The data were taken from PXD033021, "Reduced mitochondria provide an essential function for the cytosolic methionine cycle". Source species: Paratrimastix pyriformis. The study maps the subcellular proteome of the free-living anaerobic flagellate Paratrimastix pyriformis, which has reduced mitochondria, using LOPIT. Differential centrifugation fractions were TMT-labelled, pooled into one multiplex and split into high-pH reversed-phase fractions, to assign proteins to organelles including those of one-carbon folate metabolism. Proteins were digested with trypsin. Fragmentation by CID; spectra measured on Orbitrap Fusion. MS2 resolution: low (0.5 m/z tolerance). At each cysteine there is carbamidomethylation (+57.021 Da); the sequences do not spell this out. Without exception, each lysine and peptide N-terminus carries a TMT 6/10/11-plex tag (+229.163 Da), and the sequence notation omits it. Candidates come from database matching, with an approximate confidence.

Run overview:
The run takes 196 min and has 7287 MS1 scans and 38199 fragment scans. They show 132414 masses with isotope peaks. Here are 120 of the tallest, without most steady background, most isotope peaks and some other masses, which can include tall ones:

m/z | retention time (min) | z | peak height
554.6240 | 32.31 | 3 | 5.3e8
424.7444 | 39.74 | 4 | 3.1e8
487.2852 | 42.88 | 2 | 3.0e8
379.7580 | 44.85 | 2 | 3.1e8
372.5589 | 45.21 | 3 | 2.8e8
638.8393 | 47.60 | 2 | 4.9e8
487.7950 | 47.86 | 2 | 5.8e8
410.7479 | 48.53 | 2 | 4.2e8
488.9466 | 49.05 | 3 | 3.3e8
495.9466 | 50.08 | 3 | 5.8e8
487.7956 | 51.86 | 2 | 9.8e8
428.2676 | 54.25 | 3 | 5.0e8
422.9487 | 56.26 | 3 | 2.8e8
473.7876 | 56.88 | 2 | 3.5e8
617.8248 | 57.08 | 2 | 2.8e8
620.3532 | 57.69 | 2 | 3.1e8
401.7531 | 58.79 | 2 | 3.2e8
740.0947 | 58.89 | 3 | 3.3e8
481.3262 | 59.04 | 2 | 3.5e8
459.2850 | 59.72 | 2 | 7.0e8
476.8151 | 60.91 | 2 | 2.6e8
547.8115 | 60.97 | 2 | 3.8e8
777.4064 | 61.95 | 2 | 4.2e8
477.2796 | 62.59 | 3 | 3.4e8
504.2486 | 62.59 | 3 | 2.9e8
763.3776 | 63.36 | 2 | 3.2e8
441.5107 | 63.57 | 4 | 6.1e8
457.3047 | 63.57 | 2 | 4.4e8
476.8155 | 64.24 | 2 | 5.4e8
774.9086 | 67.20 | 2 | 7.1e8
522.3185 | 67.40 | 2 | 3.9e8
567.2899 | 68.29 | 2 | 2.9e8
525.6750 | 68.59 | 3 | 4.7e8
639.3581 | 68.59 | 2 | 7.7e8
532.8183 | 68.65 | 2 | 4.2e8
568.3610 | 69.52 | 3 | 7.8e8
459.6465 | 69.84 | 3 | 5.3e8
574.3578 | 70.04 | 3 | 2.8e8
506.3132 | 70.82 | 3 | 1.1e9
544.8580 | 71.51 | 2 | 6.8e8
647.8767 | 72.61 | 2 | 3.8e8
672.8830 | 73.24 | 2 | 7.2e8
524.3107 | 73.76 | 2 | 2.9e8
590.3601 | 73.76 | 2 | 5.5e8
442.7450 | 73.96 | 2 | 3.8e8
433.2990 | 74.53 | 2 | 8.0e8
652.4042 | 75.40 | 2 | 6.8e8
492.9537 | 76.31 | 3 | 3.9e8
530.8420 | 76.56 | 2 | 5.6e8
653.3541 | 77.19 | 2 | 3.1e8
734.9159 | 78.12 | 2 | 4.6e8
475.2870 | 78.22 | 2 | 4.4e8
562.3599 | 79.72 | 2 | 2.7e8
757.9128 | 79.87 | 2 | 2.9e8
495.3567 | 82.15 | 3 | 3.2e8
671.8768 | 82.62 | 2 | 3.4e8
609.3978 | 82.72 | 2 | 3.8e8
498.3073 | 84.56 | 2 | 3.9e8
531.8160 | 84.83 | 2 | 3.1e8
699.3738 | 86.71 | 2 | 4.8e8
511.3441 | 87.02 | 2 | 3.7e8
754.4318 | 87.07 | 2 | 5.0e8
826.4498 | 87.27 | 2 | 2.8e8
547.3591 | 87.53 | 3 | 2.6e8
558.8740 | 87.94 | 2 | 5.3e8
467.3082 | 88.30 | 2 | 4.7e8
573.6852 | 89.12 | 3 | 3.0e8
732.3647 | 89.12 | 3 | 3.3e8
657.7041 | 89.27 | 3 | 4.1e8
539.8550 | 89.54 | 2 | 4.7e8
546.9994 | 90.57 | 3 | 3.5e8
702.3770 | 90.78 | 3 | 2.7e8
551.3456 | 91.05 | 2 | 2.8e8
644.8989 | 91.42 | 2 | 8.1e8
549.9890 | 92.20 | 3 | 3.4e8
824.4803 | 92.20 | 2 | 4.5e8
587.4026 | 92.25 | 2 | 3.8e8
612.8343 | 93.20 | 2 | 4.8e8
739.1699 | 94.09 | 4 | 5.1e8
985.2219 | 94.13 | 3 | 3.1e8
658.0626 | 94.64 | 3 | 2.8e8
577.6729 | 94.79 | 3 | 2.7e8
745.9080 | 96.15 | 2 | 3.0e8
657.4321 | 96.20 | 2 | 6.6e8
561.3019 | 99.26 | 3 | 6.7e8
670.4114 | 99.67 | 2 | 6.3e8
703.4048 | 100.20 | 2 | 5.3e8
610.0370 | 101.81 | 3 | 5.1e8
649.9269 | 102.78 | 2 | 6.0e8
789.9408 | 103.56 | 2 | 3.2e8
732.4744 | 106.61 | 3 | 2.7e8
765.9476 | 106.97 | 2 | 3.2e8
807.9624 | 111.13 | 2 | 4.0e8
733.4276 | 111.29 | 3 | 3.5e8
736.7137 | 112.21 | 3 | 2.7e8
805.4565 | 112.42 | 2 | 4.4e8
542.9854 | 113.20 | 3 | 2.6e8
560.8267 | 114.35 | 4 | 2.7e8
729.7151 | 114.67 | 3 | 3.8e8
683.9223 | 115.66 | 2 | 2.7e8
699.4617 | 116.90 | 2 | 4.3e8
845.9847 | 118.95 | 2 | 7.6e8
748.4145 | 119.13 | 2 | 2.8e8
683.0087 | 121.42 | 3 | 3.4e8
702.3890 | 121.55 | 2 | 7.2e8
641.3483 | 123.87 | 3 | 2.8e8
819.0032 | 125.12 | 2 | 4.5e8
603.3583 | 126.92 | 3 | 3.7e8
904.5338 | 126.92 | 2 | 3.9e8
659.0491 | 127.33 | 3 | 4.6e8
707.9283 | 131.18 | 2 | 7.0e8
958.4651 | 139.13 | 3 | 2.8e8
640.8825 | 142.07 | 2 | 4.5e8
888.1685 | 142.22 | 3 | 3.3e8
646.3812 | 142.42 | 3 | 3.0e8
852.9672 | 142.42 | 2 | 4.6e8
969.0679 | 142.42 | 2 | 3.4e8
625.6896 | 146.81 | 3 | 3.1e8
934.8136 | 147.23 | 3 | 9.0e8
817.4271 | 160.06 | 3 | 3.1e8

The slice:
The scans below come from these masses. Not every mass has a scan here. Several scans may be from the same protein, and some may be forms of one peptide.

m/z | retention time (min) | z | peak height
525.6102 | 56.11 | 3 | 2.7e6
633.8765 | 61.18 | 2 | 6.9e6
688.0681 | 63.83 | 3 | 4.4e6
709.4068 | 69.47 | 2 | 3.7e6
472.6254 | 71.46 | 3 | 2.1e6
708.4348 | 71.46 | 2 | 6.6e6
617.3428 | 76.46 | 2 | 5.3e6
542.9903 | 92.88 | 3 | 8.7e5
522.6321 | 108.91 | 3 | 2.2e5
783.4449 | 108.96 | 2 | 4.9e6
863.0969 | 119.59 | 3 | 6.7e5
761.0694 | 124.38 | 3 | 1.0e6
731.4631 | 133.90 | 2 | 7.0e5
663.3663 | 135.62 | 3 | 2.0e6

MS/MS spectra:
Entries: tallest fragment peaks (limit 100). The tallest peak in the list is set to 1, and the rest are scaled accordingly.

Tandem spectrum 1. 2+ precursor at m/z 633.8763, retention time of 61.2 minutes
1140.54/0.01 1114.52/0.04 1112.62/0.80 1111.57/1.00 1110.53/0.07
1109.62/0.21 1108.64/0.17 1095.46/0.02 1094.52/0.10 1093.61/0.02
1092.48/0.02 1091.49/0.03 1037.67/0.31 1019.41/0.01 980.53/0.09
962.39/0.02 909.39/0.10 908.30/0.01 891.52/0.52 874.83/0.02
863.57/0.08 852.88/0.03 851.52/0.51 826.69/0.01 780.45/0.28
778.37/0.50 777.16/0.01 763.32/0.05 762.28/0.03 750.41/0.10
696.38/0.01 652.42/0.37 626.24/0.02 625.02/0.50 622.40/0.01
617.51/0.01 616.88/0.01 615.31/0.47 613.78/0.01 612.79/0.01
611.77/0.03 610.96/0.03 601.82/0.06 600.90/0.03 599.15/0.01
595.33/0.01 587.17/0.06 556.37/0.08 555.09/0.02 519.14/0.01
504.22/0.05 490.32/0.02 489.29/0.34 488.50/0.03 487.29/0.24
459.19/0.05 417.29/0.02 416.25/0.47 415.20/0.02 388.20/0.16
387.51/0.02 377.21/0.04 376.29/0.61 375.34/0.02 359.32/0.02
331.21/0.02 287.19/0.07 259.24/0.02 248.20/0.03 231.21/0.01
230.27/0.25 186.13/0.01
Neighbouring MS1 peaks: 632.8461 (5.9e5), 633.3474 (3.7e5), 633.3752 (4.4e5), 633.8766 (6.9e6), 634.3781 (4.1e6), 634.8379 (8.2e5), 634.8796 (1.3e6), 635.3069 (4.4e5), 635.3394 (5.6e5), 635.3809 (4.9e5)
Interpretation: GEAQYIK
Confidence: very strong, 99%
Protein: SNW/SKI-interacting protein A (PAPYR_106, A0ABQ8UUV9)
Fragment annotation:
* 259.24 = a1
* 287.19 = b1
* 359.32 = y1-NH3
* 376.29 = y1
* 377.21 = y1 isotope
* 388.20 = a2
* 416.25 = b2
* 417.29 = b2 isotope
* 459.19 = a3
* 487.29 = b3
* 489.29 = y2
* 490.32 = y2 isotope
* 615.31 = b4
* 625.02 = parent-H2O++
* 652.42 = y3
* 750.41 = a5
* 778.37 = b5
* 780.45 = y4
* 851.52 = y5
* 863.57 = a6
* 891.52 = b6
* 980.53 = y6

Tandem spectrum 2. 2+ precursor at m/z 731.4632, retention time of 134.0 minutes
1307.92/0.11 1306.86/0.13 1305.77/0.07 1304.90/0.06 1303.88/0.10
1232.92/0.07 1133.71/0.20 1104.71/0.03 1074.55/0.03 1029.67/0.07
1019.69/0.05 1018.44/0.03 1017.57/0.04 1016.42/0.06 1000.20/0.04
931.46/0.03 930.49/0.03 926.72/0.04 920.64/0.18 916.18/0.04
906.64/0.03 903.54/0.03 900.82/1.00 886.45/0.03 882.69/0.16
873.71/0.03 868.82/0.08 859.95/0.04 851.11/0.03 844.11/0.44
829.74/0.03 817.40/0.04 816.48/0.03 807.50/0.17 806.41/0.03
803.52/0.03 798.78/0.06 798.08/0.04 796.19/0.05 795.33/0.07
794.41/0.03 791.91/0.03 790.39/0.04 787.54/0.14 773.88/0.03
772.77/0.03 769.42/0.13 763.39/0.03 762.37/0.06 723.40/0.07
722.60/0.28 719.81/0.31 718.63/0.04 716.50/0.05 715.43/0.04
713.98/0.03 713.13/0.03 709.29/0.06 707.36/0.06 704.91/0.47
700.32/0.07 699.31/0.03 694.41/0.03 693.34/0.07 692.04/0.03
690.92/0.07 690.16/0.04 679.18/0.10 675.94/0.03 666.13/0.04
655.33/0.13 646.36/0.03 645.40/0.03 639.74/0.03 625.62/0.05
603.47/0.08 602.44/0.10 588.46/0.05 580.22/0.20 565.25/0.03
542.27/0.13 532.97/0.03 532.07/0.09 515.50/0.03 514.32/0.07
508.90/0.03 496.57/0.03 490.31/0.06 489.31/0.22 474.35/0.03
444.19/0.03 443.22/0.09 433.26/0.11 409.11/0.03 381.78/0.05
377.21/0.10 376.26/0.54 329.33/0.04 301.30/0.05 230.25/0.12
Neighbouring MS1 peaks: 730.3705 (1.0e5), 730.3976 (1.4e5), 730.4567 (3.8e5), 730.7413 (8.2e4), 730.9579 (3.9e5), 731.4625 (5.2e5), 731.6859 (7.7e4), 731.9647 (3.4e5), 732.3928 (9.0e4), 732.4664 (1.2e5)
Interpretation: VNVLNIFGK
Confidence: very strong, 99%
Protein: Vacuolar protein sorting-associated protein 16 (PAPYR_4379, A0ABQ8UMW3)
Fragment annotation:
* 301.30 = a1
* 329.33 = b1
* 376.26 = y1
* 377.21 = y1 isotope
* 433.26 = y2
* 443.22 = b2
* 444.19 = b2 isotope
* 514.32 = a3
* 542.27 = b3
* 580.22 = y3
* 655.33 = b4
* 693.34 = y4
* 694.41 = y4 isotope
* 722.60 = parent-H2O++
* 769.42 = b5
* 790.39 = y5-NH3
* 807.50 = y5
* 882.69 = b6
* 903.54 = y6-NH3
* 920.64 = y6
* 1019.69 = y7
* 1029.67 = b7
* 1133.71 = y8

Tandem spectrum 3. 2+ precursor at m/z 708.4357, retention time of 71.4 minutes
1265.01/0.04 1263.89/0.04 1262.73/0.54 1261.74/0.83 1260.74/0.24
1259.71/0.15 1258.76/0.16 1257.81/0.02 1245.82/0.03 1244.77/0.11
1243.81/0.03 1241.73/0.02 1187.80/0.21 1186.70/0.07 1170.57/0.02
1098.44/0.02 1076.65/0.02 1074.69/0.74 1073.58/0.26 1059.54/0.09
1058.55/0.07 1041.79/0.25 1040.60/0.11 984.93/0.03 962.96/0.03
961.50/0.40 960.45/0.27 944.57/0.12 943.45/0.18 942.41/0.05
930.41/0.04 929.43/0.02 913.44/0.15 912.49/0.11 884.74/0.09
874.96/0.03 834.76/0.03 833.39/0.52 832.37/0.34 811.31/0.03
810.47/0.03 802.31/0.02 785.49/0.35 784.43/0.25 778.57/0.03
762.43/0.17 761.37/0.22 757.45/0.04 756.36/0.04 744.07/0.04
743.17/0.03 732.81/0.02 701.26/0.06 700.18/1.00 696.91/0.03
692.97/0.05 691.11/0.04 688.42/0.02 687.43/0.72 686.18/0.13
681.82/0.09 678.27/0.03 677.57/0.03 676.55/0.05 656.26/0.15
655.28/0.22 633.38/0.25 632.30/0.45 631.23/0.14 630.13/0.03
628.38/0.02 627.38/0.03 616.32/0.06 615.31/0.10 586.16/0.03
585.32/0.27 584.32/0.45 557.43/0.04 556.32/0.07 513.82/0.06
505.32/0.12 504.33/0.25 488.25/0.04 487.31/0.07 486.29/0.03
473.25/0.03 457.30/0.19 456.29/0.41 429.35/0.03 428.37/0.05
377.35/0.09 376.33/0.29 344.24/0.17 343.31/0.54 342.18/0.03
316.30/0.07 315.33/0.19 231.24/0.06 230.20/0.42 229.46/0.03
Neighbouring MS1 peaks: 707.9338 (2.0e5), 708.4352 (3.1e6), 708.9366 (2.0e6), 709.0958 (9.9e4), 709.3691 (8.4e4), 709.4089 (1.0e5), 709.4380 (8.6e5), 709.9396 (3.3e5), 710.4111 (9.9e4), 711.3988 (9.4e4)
Interpretation: LLQAEQQK
Confidence: very strong, 99%
Protein: SNW/SKI-interacting protein A (PAPYR_106, A0ABQ8UUV9)
Fragment annotation:
* 315.33 = a1
* 343.31 = b1
* 376.33 = y1
* 377.35 = y1 isotope
* 428.37 = a2
* 456.29 = b2
* 486.29 = y2-H2O
* 487.31 = y2-NH3
* 504.33 = y2
* 556.32 = a3
* 584.32 = b3
* 615.31 = y3-NH3
* 627.38 = a4
* 632.30 = y3
* 655.28 = b4
* 700.18 = parent-NH3++
* 761.37 = y4
* 784.43 = b5
* 832.37 = y5
* 912.49 = b6
* 942.41 = y6-H2O
* 943.45 = y6-NH3
* 944.57 = y6-NH3 isotope
* 960.45 = y6
* 1040.60 = b7
* 1073.58 = y7

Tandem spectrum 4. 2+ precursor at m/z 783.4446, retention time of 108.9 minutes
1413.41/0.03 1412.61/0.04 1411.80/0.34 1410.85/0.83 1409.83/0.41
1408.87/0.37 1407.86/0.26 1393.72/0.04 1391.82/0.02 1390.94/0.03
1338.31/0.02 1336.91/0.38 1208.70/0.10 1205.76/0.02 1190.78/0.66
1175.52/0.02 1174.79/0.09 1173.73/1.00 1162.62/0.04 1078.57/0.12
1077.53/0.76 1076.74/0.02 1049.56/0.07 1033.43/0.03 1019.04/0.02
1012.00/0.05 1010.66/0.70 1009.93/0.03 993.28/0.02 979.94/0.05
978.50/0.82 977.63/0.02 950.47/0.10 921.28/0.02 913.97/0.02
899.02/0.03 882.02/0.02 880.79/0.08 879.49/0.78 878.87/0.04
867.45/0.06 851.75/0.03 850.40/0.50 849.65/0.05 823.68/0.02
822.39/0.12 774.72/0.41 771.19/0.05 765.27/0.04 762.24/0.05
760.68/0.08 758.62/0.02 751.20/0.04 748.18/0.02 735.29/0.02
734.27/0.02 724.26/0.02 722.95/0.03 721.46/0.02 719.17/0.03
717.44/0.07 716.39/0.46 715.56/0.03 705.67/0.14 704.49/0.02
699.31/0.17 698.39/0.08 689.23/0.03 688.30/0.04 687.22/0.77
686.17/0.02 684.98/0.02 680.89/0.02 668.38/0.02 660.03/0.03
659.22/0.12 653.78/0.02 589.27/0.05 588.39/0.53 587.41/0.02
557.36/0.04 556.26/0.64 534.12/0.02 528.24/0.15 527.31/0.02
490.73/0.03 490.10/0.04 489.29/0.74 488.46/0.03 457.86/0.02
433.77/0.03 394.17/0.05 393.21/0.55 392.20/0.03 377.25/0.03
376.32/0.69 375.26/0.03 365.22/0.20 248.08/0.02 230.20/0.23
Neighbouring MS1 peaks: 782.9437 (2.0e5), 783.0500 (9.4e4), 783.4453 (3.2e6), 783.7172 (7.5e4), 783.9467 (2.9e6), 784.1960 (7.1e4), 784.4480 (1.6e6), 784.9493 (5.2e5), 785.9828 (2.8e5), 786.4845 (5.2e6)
Interpretation: YYMYQVLK
Confidence: very strong, 99%
Protein: non-specific serine/threonine protein kinase (PAPYR_4333, A0ABQ8UPF8)
Fragment annotation:
* 365.22 = a1
* 376.32 = y1
* 377.25 = y1 isotope
* 393.21 = b1
* 394.17 = b1 isotope
* 489.29 = y2
* 490.10 = y2 isotope
* 528.24 = a2
* 556.26 = b2
* 557.36 = b2 isotope
* 588.39 = y3
* 589.27 = y3 isotope
* 659.22 = a3
* 687.22 = b3
* 688.30 = b3 isotope
* 698.39 = y4-H2O
* 699.31 = y4-NH3
* 716.39 = y4
* 717.44 = y4 isotope
* 774.72 = parent-H2O++
* 822.39 = a4
* 850.40 = b4
* 879.49 = y5
* 950.47 = a5
* 978.50 = b5
* 1010.66 = y6
* 1049.56 = a6
* 1077.53 = b6
* 1078.57 = b6 isotope
* 1162.62 = a7
* 1173.73 = y7
* 1174.79 = y7 isotope
* 1190.78 = b7

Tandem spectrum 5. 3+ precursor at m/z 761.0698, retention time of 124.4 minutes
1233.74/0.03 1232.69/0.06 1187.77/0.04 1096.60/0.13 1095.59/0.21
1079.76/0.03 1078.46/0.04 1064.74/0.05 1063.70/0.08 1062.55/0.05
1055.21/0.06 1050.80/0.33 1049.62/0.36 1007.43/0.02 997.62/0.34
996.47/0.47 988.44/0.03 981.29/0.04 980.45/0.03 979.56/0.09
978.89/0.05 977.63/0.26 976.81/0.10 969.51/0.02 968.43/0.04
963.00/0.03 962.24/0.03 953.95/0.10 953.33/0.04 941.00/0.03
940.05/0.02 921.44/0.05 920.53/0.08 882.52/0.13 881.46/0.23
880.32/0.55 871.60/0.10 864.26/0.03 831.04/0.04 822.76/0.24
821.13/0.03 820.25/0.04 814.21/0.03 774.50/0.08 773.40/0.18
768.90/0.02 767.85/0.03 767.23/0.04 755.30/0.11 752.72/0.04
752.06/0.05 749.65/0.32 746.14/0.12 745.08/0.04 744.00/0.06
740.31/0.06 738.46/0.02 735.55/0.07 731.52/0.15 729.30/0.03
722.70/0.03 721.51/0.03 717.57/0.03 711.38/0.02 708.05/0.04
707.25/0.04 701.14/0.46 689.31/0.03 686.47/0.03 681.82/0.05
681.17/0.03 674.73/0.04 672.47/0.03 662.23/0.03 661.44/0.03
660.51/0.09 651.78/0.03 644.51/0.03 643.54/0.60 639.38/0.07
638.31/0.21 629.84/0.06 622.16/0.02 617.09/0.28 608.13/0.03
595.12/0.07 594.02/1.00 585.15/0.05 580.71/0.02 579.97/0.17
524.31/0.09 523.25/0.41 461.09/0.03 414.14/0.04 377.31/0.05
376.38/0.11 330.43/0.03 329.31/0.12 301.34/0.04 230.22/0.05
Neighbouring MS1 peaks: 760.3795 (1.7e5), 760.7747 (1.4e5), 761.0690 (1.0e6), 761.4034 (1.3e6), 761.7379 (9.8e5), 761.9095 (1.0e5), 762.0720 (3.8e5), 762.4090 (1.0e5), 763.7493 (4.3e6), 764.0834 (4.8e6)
Interpretation: VPSFIFEHVDNEDFK
Confidence: very strong, 99%
Protein: non-specific serine/threonine protein kinase (PAPYR_4333, A0ABQ8UPF8)
Fragment annotation:
* 301.34 = a1
* 329.31 = b1
* 376.38 = y1
* 523.25 = y2
* 524.31 = y2 isotope
* 594.02 = b8++
* 617.09 = y8++
* 638.31 = y3
* 639.38 = y3 isotope
* 643.54 = b9++
* 660.51 = b4
* 661.44 = b4 isotope
* 701.14 = b10++
* 746.14 = y10-H2O++
* 773.40 = b5
* 774.50 = b5 isotope
* 822.76 = b12++
* 880.32 = b13++
* 920.53 = b6
* 921.44 = b6 isotope
* 953.95 = b14++
* 976.81 = y14++
* 979.56 = y6-NH3
* 980.45 = y6-NH3 isotope
* 996.47 = y6
* 997.62 = y6 isotope
* 1049.62 = b7
* 1095.59 = y7
* 1096.60 = y7 isotope
* 1232.69 = y8
* 1233.74 = y8 isotope

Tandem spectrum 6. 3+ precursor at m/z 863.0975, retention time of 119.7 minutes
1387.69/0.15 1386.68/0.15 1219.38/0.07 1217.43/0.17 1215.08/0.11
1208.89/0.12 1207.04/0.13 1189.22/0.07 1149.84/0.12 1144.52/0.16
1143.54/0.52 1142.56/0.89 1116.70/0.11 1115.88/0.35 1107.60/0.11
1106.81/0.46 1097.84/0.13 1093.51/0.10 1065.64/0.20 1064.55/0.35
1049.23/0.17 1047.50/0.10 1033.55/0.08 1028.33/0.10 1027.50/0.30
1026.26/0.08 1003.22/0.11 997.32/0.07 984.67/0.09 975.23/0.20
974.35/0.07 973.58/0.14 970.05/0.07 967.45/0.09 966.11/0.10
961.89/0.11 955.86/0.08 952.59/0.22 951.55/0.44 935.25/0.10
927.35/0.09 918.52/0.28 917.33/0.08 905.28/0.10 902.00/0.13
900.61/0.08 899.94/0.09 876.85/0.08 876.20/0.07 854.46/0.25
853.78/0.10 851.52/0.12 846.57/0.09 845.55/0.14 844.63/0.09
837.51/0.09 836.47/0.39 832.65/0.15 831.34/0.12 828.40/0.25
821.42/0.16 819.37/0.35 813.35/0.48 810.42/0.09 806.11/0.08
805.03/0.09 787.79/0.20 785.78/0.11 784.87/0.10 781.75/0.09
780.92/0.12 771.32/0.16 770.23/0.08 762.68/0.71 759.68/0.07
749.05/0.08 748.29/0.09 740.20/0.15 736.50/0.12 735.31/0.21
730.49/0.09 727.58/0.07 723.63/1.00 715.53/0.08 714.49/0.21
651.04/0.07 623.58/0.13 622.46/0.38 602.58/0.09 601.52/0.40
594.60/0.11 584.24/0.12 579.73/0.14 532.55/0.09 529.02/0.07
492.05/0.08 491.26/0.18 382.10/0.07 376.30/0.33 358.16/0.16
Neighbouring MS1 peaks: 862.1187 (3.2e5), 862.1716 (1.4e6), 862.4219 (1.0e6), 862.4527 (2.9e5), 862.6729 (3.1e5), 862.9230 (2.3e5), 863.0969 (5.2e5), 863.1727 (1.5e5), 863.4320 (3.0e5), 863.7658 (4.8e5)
Interpretation: QPEGEQEDPFHLDTLMDK
Confidence: very strong, 99%
Protein: SNW/SKI-interacting protein A (PAPYR_106, A0ABQ8UUV9)
Fragment annotation:
* 358.16 = b1
* 376.30 = y1
* 491.26 = y2
* 584.24 = b3
* 601.52 = y8++
* 622.46 = y3
* 623.58 = y3 isotope
* 723.63 = y10++
* 735.31 = y4
* 736.50 = y4 isotope
* 762.68 = b11++
* 780.92 = y11++
* 819.37 = b12++
* 836.47 = y5
* 837.51 = y5 isotope
* 845.55 = y12++
* 900.61 = y13-H2O++
* 951.55 = y6
* 952.59 = y6 isotope
* 1027.50 = b7
* 1028.33 = b7 isotope
* 1049.23 = b16++
* 1064.55 = y7
* 1065.64 = y7 isotope
* 1106.81 = b17++
* 1115.88 = y17++
* 1142.56 = b8
* 1143.54 = b8 isotope
* 1386.68 = b10
* 1387.69 = b10 isotope

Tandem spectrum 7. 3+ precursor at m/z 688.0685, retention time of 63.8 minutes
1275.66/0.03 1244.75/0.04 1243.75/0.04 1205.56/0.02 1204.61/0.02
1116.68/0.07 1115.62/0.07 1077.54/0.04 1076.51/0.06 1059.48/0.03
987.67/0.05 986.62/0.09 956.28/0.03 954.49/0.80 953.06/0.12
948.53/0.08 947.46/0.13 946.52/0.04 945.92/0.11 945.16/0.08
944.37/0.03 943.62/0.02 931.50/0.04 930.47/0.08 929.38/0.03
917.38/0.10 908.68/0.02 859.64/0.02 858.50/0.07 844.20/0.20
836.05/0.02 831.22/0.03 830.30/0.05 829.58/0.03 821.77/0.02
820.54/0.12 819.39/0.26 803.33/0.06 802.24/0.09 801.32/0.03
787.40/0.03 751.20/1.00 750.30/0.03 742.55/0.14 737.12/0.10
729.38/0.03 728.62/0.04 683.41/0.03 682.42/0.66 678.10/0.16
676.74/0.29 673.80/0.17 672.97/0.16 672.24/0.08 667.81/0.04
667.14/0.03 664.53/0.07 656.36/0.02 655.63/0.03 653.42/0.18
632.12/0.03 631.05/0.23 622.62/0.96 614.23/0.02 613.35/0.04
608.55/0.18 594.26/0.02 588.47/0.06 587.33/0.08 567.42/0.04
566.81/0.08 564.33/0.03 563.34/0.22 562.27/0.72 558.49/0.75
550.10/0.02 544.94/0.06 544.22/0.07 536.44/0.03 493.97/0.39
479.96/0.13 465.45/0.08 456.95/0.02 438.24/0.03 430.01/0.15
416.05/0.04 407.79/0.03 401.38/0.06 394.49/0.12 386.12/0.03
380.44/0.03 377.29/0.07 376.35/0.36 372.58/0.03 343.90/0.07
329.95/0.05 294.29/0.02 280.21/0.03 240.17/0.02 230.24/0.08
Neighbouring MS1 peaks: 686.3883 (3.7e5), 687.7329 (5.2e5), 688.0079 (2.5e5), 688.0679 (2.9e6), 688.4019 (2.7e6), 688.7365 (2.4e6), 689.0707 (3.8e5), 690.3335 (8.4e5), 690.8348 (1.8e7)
Interpretation: KVTAQEQQEWK
Confidence: very strong, 99%
Protein: SNW/SKI-interacting protein A (PAPYR_106, A0ABQ8UUV9)
Fragment annotation:
* 376.35 = y1
* 377.29 = y1 isotope
* 394.49 = b3++
* 430.01 = b4++
* 465.45 = y5-H2O++
* 493.97 = b5++
* 558.49 = b6++
* 562.27 = y2
* 563.34 = y2 isotope
* 587.33 = b1
* 622.62 = b7++
* 682.42 = parent-H2O+++
* 751.20 = b9++
* 787.40 = b3
* 802.24 = y4-NH3
* 803.33 = y4-NH3 isotope
* 819.39 = y4
* 820.54 = y4 isotope
* 844.20 = b10++
* 858.50 = b4
* 859.64 = b4 isotope
* 947.46 = y5
* 948.53 = y5 isotope
* 986.62 = b5
* 987.67 = b5 isotope
* 1076.51 = y6
* 1077.54 = y6 isotope
* 1115.62 = b6
* 1204.61 = y7
* 1243.75 = b7
* 1244.75 = b7 isotope
* 1275.66 = y8

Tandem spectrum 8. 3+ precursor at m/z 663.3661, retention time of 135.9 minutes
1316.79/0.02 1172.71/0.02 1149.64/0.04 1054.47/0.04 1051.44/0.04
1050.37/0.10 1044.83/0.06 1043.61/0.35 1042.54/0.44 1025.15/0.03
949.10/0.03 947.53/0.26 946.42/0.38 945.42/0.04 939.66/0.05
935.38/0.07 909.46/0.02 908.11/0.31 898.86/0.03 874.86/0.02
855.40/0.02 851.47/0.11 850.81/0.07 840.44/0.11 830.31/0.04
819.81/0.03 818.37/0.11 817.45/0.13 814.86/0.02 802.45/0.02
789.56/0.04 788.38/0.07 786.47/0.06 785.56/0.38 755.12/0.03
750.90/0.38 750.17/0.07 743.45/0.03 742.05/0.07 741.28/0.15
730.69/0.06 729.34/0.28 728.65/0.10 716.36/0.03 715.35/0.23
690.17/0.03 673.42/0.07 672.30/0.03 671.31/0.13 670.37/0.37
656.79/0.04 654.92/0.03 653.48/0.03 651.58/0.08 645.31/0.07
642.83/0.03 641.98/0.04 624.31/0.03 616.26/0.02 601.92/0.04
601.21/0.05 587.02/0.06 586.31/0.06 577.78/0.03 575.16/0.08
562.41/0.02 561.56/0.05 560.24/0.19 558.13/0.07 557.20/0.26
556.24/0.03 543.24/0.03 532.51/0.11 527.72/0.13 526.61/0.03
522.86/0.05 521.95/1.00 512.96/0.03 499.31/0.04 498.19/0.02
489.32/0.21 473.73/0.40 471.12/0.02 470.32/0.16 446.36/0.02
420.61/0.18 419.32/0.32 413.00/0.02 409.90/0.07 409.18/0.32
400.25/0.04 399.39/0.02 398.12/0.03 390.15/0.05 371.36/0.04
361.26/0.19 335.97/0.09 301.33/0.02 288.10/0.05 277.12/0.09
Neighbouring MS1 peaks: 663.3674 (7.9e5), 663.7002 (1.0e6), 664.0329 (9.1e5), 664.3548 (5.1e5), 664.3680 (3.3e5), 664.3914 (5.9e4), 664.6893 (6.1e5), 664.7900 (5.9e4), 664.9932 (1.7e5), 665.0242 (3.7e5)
Interpretation: AAGQLFEPDGQLLMLR
Confidence: very strong, 99%
Protein: Vacuolar protein sorting-associated protein 16 (PAPYR_4379, A0ABQ8UMW3)
Fragment annotation:
* 288.10 = y2
* 335.97 = b5++
* 409.18 = b6++
* 419.32 = y3
* 473.73 = y8++
* 521.95 = y9++
* 532.51 = y4
* 557.20 = b4
* 558.13 = b4 isotope
* 586.31 = y10++
* 645.31 = y5
* 670.37 = b5
* 671.31 = b5 isotope
* 729.34 = b12++
* 785.56 = b13++
* 817.45 = b6
* 945.42 = y8
* 946.42 = b7
* 947.53 = b7 isotope
* 1042.54 = y9

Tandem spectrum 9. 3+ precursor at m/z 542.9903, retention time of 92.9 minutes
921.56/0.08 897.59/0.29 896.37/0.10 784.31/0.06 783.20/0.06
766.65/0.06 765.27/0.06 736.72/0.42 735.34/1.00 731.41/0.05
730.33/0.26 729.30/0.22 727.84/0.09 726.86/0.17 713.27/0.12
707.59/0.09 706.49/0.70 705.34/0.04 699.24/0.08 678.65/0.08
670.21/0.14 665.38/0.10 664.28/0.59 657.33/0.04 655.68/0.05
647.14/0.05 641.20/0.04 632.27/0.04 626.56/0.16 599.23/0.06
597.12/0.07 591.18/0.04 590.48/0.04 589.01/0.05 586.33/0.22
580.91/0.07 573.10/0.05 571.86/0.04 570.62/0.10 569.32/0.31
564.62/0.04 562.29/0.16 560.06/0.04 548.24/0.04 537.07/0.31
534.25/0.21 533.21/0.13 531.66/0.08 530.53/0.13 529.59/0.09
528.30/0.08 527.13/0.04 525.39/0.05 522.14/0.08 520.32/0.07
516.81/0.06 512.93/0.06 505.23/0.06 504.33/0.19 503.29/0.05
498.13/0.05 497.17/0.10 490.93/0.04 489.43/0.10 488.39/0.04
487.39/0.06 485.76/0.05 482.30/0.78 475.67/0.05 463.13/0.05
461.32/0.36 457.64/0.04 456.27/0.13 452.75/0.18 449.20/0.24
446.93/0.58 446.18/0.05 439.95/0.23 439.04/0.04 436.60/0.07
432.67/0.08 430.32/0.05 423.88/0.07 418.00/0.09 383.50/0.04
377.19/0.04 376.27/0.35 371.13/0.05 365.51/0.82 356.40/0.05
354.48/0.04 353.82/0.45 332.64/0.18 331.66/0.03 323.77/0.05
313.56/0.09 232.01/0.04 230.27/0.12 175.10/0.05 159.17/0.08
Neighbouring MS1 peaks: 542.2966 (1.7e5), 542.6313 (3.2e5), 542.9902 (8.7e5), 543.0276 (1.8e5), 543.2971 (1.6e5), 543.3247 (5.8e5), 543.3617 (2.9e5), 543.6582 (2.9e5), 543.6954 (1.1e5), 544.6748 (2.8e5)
Interpretation: ILIHWACQK
Confidence: very strong, 99%
Protein: Vacuolar protein sorting-associated protein 16 (PAPYR_4379, A0ABQ8UMW3)
Fragment annotation:
* 332.64 = y3++
* 353.82 = b4++ or y6+++
* 376.27 = y1
* 377.19 = y1 isotope
* 446.93 = b5++
* 456.27 = b2
* 461.32 = y5++
* 482.30 = b6++
* 504.33 = y2
* 505.23 = y2 isotope
* 529.59 = y6++
* 537.07 = parent-H2O+++
* 562.29 = b7++
* 569.32 = b3
* 586.33 = y7++
* 626.56 = b8++
* 664.28 = y3
* 665.38 = y3 isotope
* 706.49 = b4
* 707.59 = b4 isotope
* 735.34 = y4
* 921.56 = y5

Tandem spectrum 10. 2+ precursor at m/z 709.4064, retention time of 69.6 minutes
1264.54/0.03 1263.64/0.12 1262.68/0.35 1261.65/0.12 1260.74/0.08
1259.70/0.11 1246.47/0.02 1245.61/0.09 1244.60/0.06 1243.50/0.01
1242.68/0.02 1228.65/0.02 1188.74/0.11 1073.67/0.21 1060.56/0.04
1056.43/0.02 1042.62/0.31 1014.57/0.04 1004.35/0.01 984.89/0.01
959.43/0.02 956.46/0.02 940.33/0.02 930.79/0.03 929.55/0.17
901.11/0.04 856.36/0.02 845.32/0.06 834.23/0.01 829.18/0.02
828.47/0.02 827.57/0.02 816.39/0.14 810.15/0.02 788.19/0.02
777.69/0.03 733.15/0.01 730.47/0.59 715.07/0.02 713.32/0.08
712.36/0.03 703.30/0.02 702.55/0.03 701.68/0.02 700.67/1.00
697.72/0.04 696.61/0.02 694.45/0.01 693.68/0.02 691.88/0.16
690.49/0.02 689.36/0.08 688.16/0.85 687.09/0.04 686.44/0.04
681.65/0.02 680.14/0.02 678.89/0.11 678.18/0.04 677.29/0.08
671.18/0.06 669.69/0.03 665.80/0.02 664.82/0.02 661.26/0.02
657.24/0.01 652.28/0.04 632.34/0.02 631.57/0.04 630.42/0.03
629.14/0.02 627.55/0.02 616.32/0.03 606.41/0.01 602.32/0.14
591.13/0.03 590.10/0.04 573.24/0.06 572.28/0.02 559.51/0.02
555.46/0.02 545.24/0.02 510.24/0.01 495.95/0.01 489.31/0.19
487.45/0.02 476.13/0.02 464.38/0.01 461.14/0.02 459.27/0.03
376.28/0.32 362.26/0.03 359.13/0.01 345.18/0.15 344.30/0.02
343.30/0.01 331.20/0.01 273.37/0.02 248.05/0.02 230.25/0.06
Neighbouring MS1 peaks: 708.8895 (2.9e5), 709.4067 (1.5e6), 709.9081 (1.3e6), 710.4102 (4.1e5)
Interpretation: DNNDQLLK
Confidence: very strong, 99%
Protein: non-specific serine/threonine protein kinase (PAPYR_4333, A0ABQ8UPF8)
Fragment annotation:
* 345.18 = b1
* 376.28 = y1
* 459.27 = b2
* 489.31 = y2
* 573.24 = b3
* 602.32 = y3
* 671.18 = b4-NH3
* 688.16 = b4
* 700.67 = parent-H2O++
* 713.32 = y4-NH3
* 730.47 = y4
* 816.39 = b5
* 929.55 = b6
* 959.43 = y6
* 1014.57 = a7
* 1042.62 = b7
* 1073.67 = y7

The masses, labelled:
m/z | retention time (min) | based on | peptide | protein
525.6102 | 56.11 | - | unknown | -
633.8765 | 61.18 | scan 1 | GEAQYIK | SNW/SKI-interacting protein A (A0ABQ8UUV9)
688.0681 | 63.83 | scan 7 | KVTAQEQQEWK | SNW/SKI-interacting protein A (A0ABQ8UUV9)
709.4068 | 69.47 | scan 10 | DNNDQLLK | non-specific serine/threonine protein kinase (A0ABQ8UPF8)
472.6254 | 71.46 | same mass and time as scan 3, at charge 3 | LLQAEQQK | SNW/SKI-interacting protein A (A0ABQ8UUV9)
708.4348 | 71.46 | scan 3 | LLQAEQQK | SNW/SKI-interacting protein A (A0ABQ8UUV9)
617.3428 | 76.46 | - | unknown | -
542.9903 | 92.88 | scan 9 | ILIHWACQK | Vacuolar protein sorting-associated protein 16 (A0ABQ8UMW3)
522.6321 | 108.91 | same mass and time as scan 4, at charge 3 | YYMYQVLK | non-specific serine/threonine protein kinase (A0ABQ8UPF8)
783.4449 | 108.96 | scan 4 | YYMYQVLK | non-specific serine/threonine protein kinase (A0ABQ8UPF8)
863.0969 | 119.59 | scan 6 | QPEGEQEDPFHLDTLMDK | SNW/SKI-interacting protein A (A0ABQ8UUV9)
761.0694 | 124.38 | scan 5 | VPSFIFEHVDNEDFK | non-specific serine/threonine protein kinase (A0ABQ8UPF8)
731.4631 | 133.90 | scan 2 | VNVLNIFGK | Vacuolar protein sorting-associated protein 16 (A0ABQ8UMW3)
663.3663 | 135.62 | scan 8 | AAGQLFEPDGQLLMLR | Vacuolar protein sorting-associated protein 16 (A0ABQ8UMW3)

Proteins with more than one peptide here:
- Scans 1, 3, 6 and 7: 4 peptides of SNW/SKI-interacting protein A (PAPYR_106, A0ABQ8UUV9). These scans cover residues 118-124, 180-190, 256-263 and 448-465 of its 473 residues.
- Scans 2, 8 and 9: 3 peptides of Vacuolar protein sorting-associated protein 16 (PAPYR_4379, A0ABQ8UMW3). These scans cover residues 106-114, 385-400 and 472-480 of its 873 residues.
- Scans 4, 5 and 10: 3 peptides of non-specific serine/threonine protein kinase (PAPYR_4333, A0ABQ8UPF8). These scans cover residues 125-139, 152-159 and 254-261 of its 420 residues.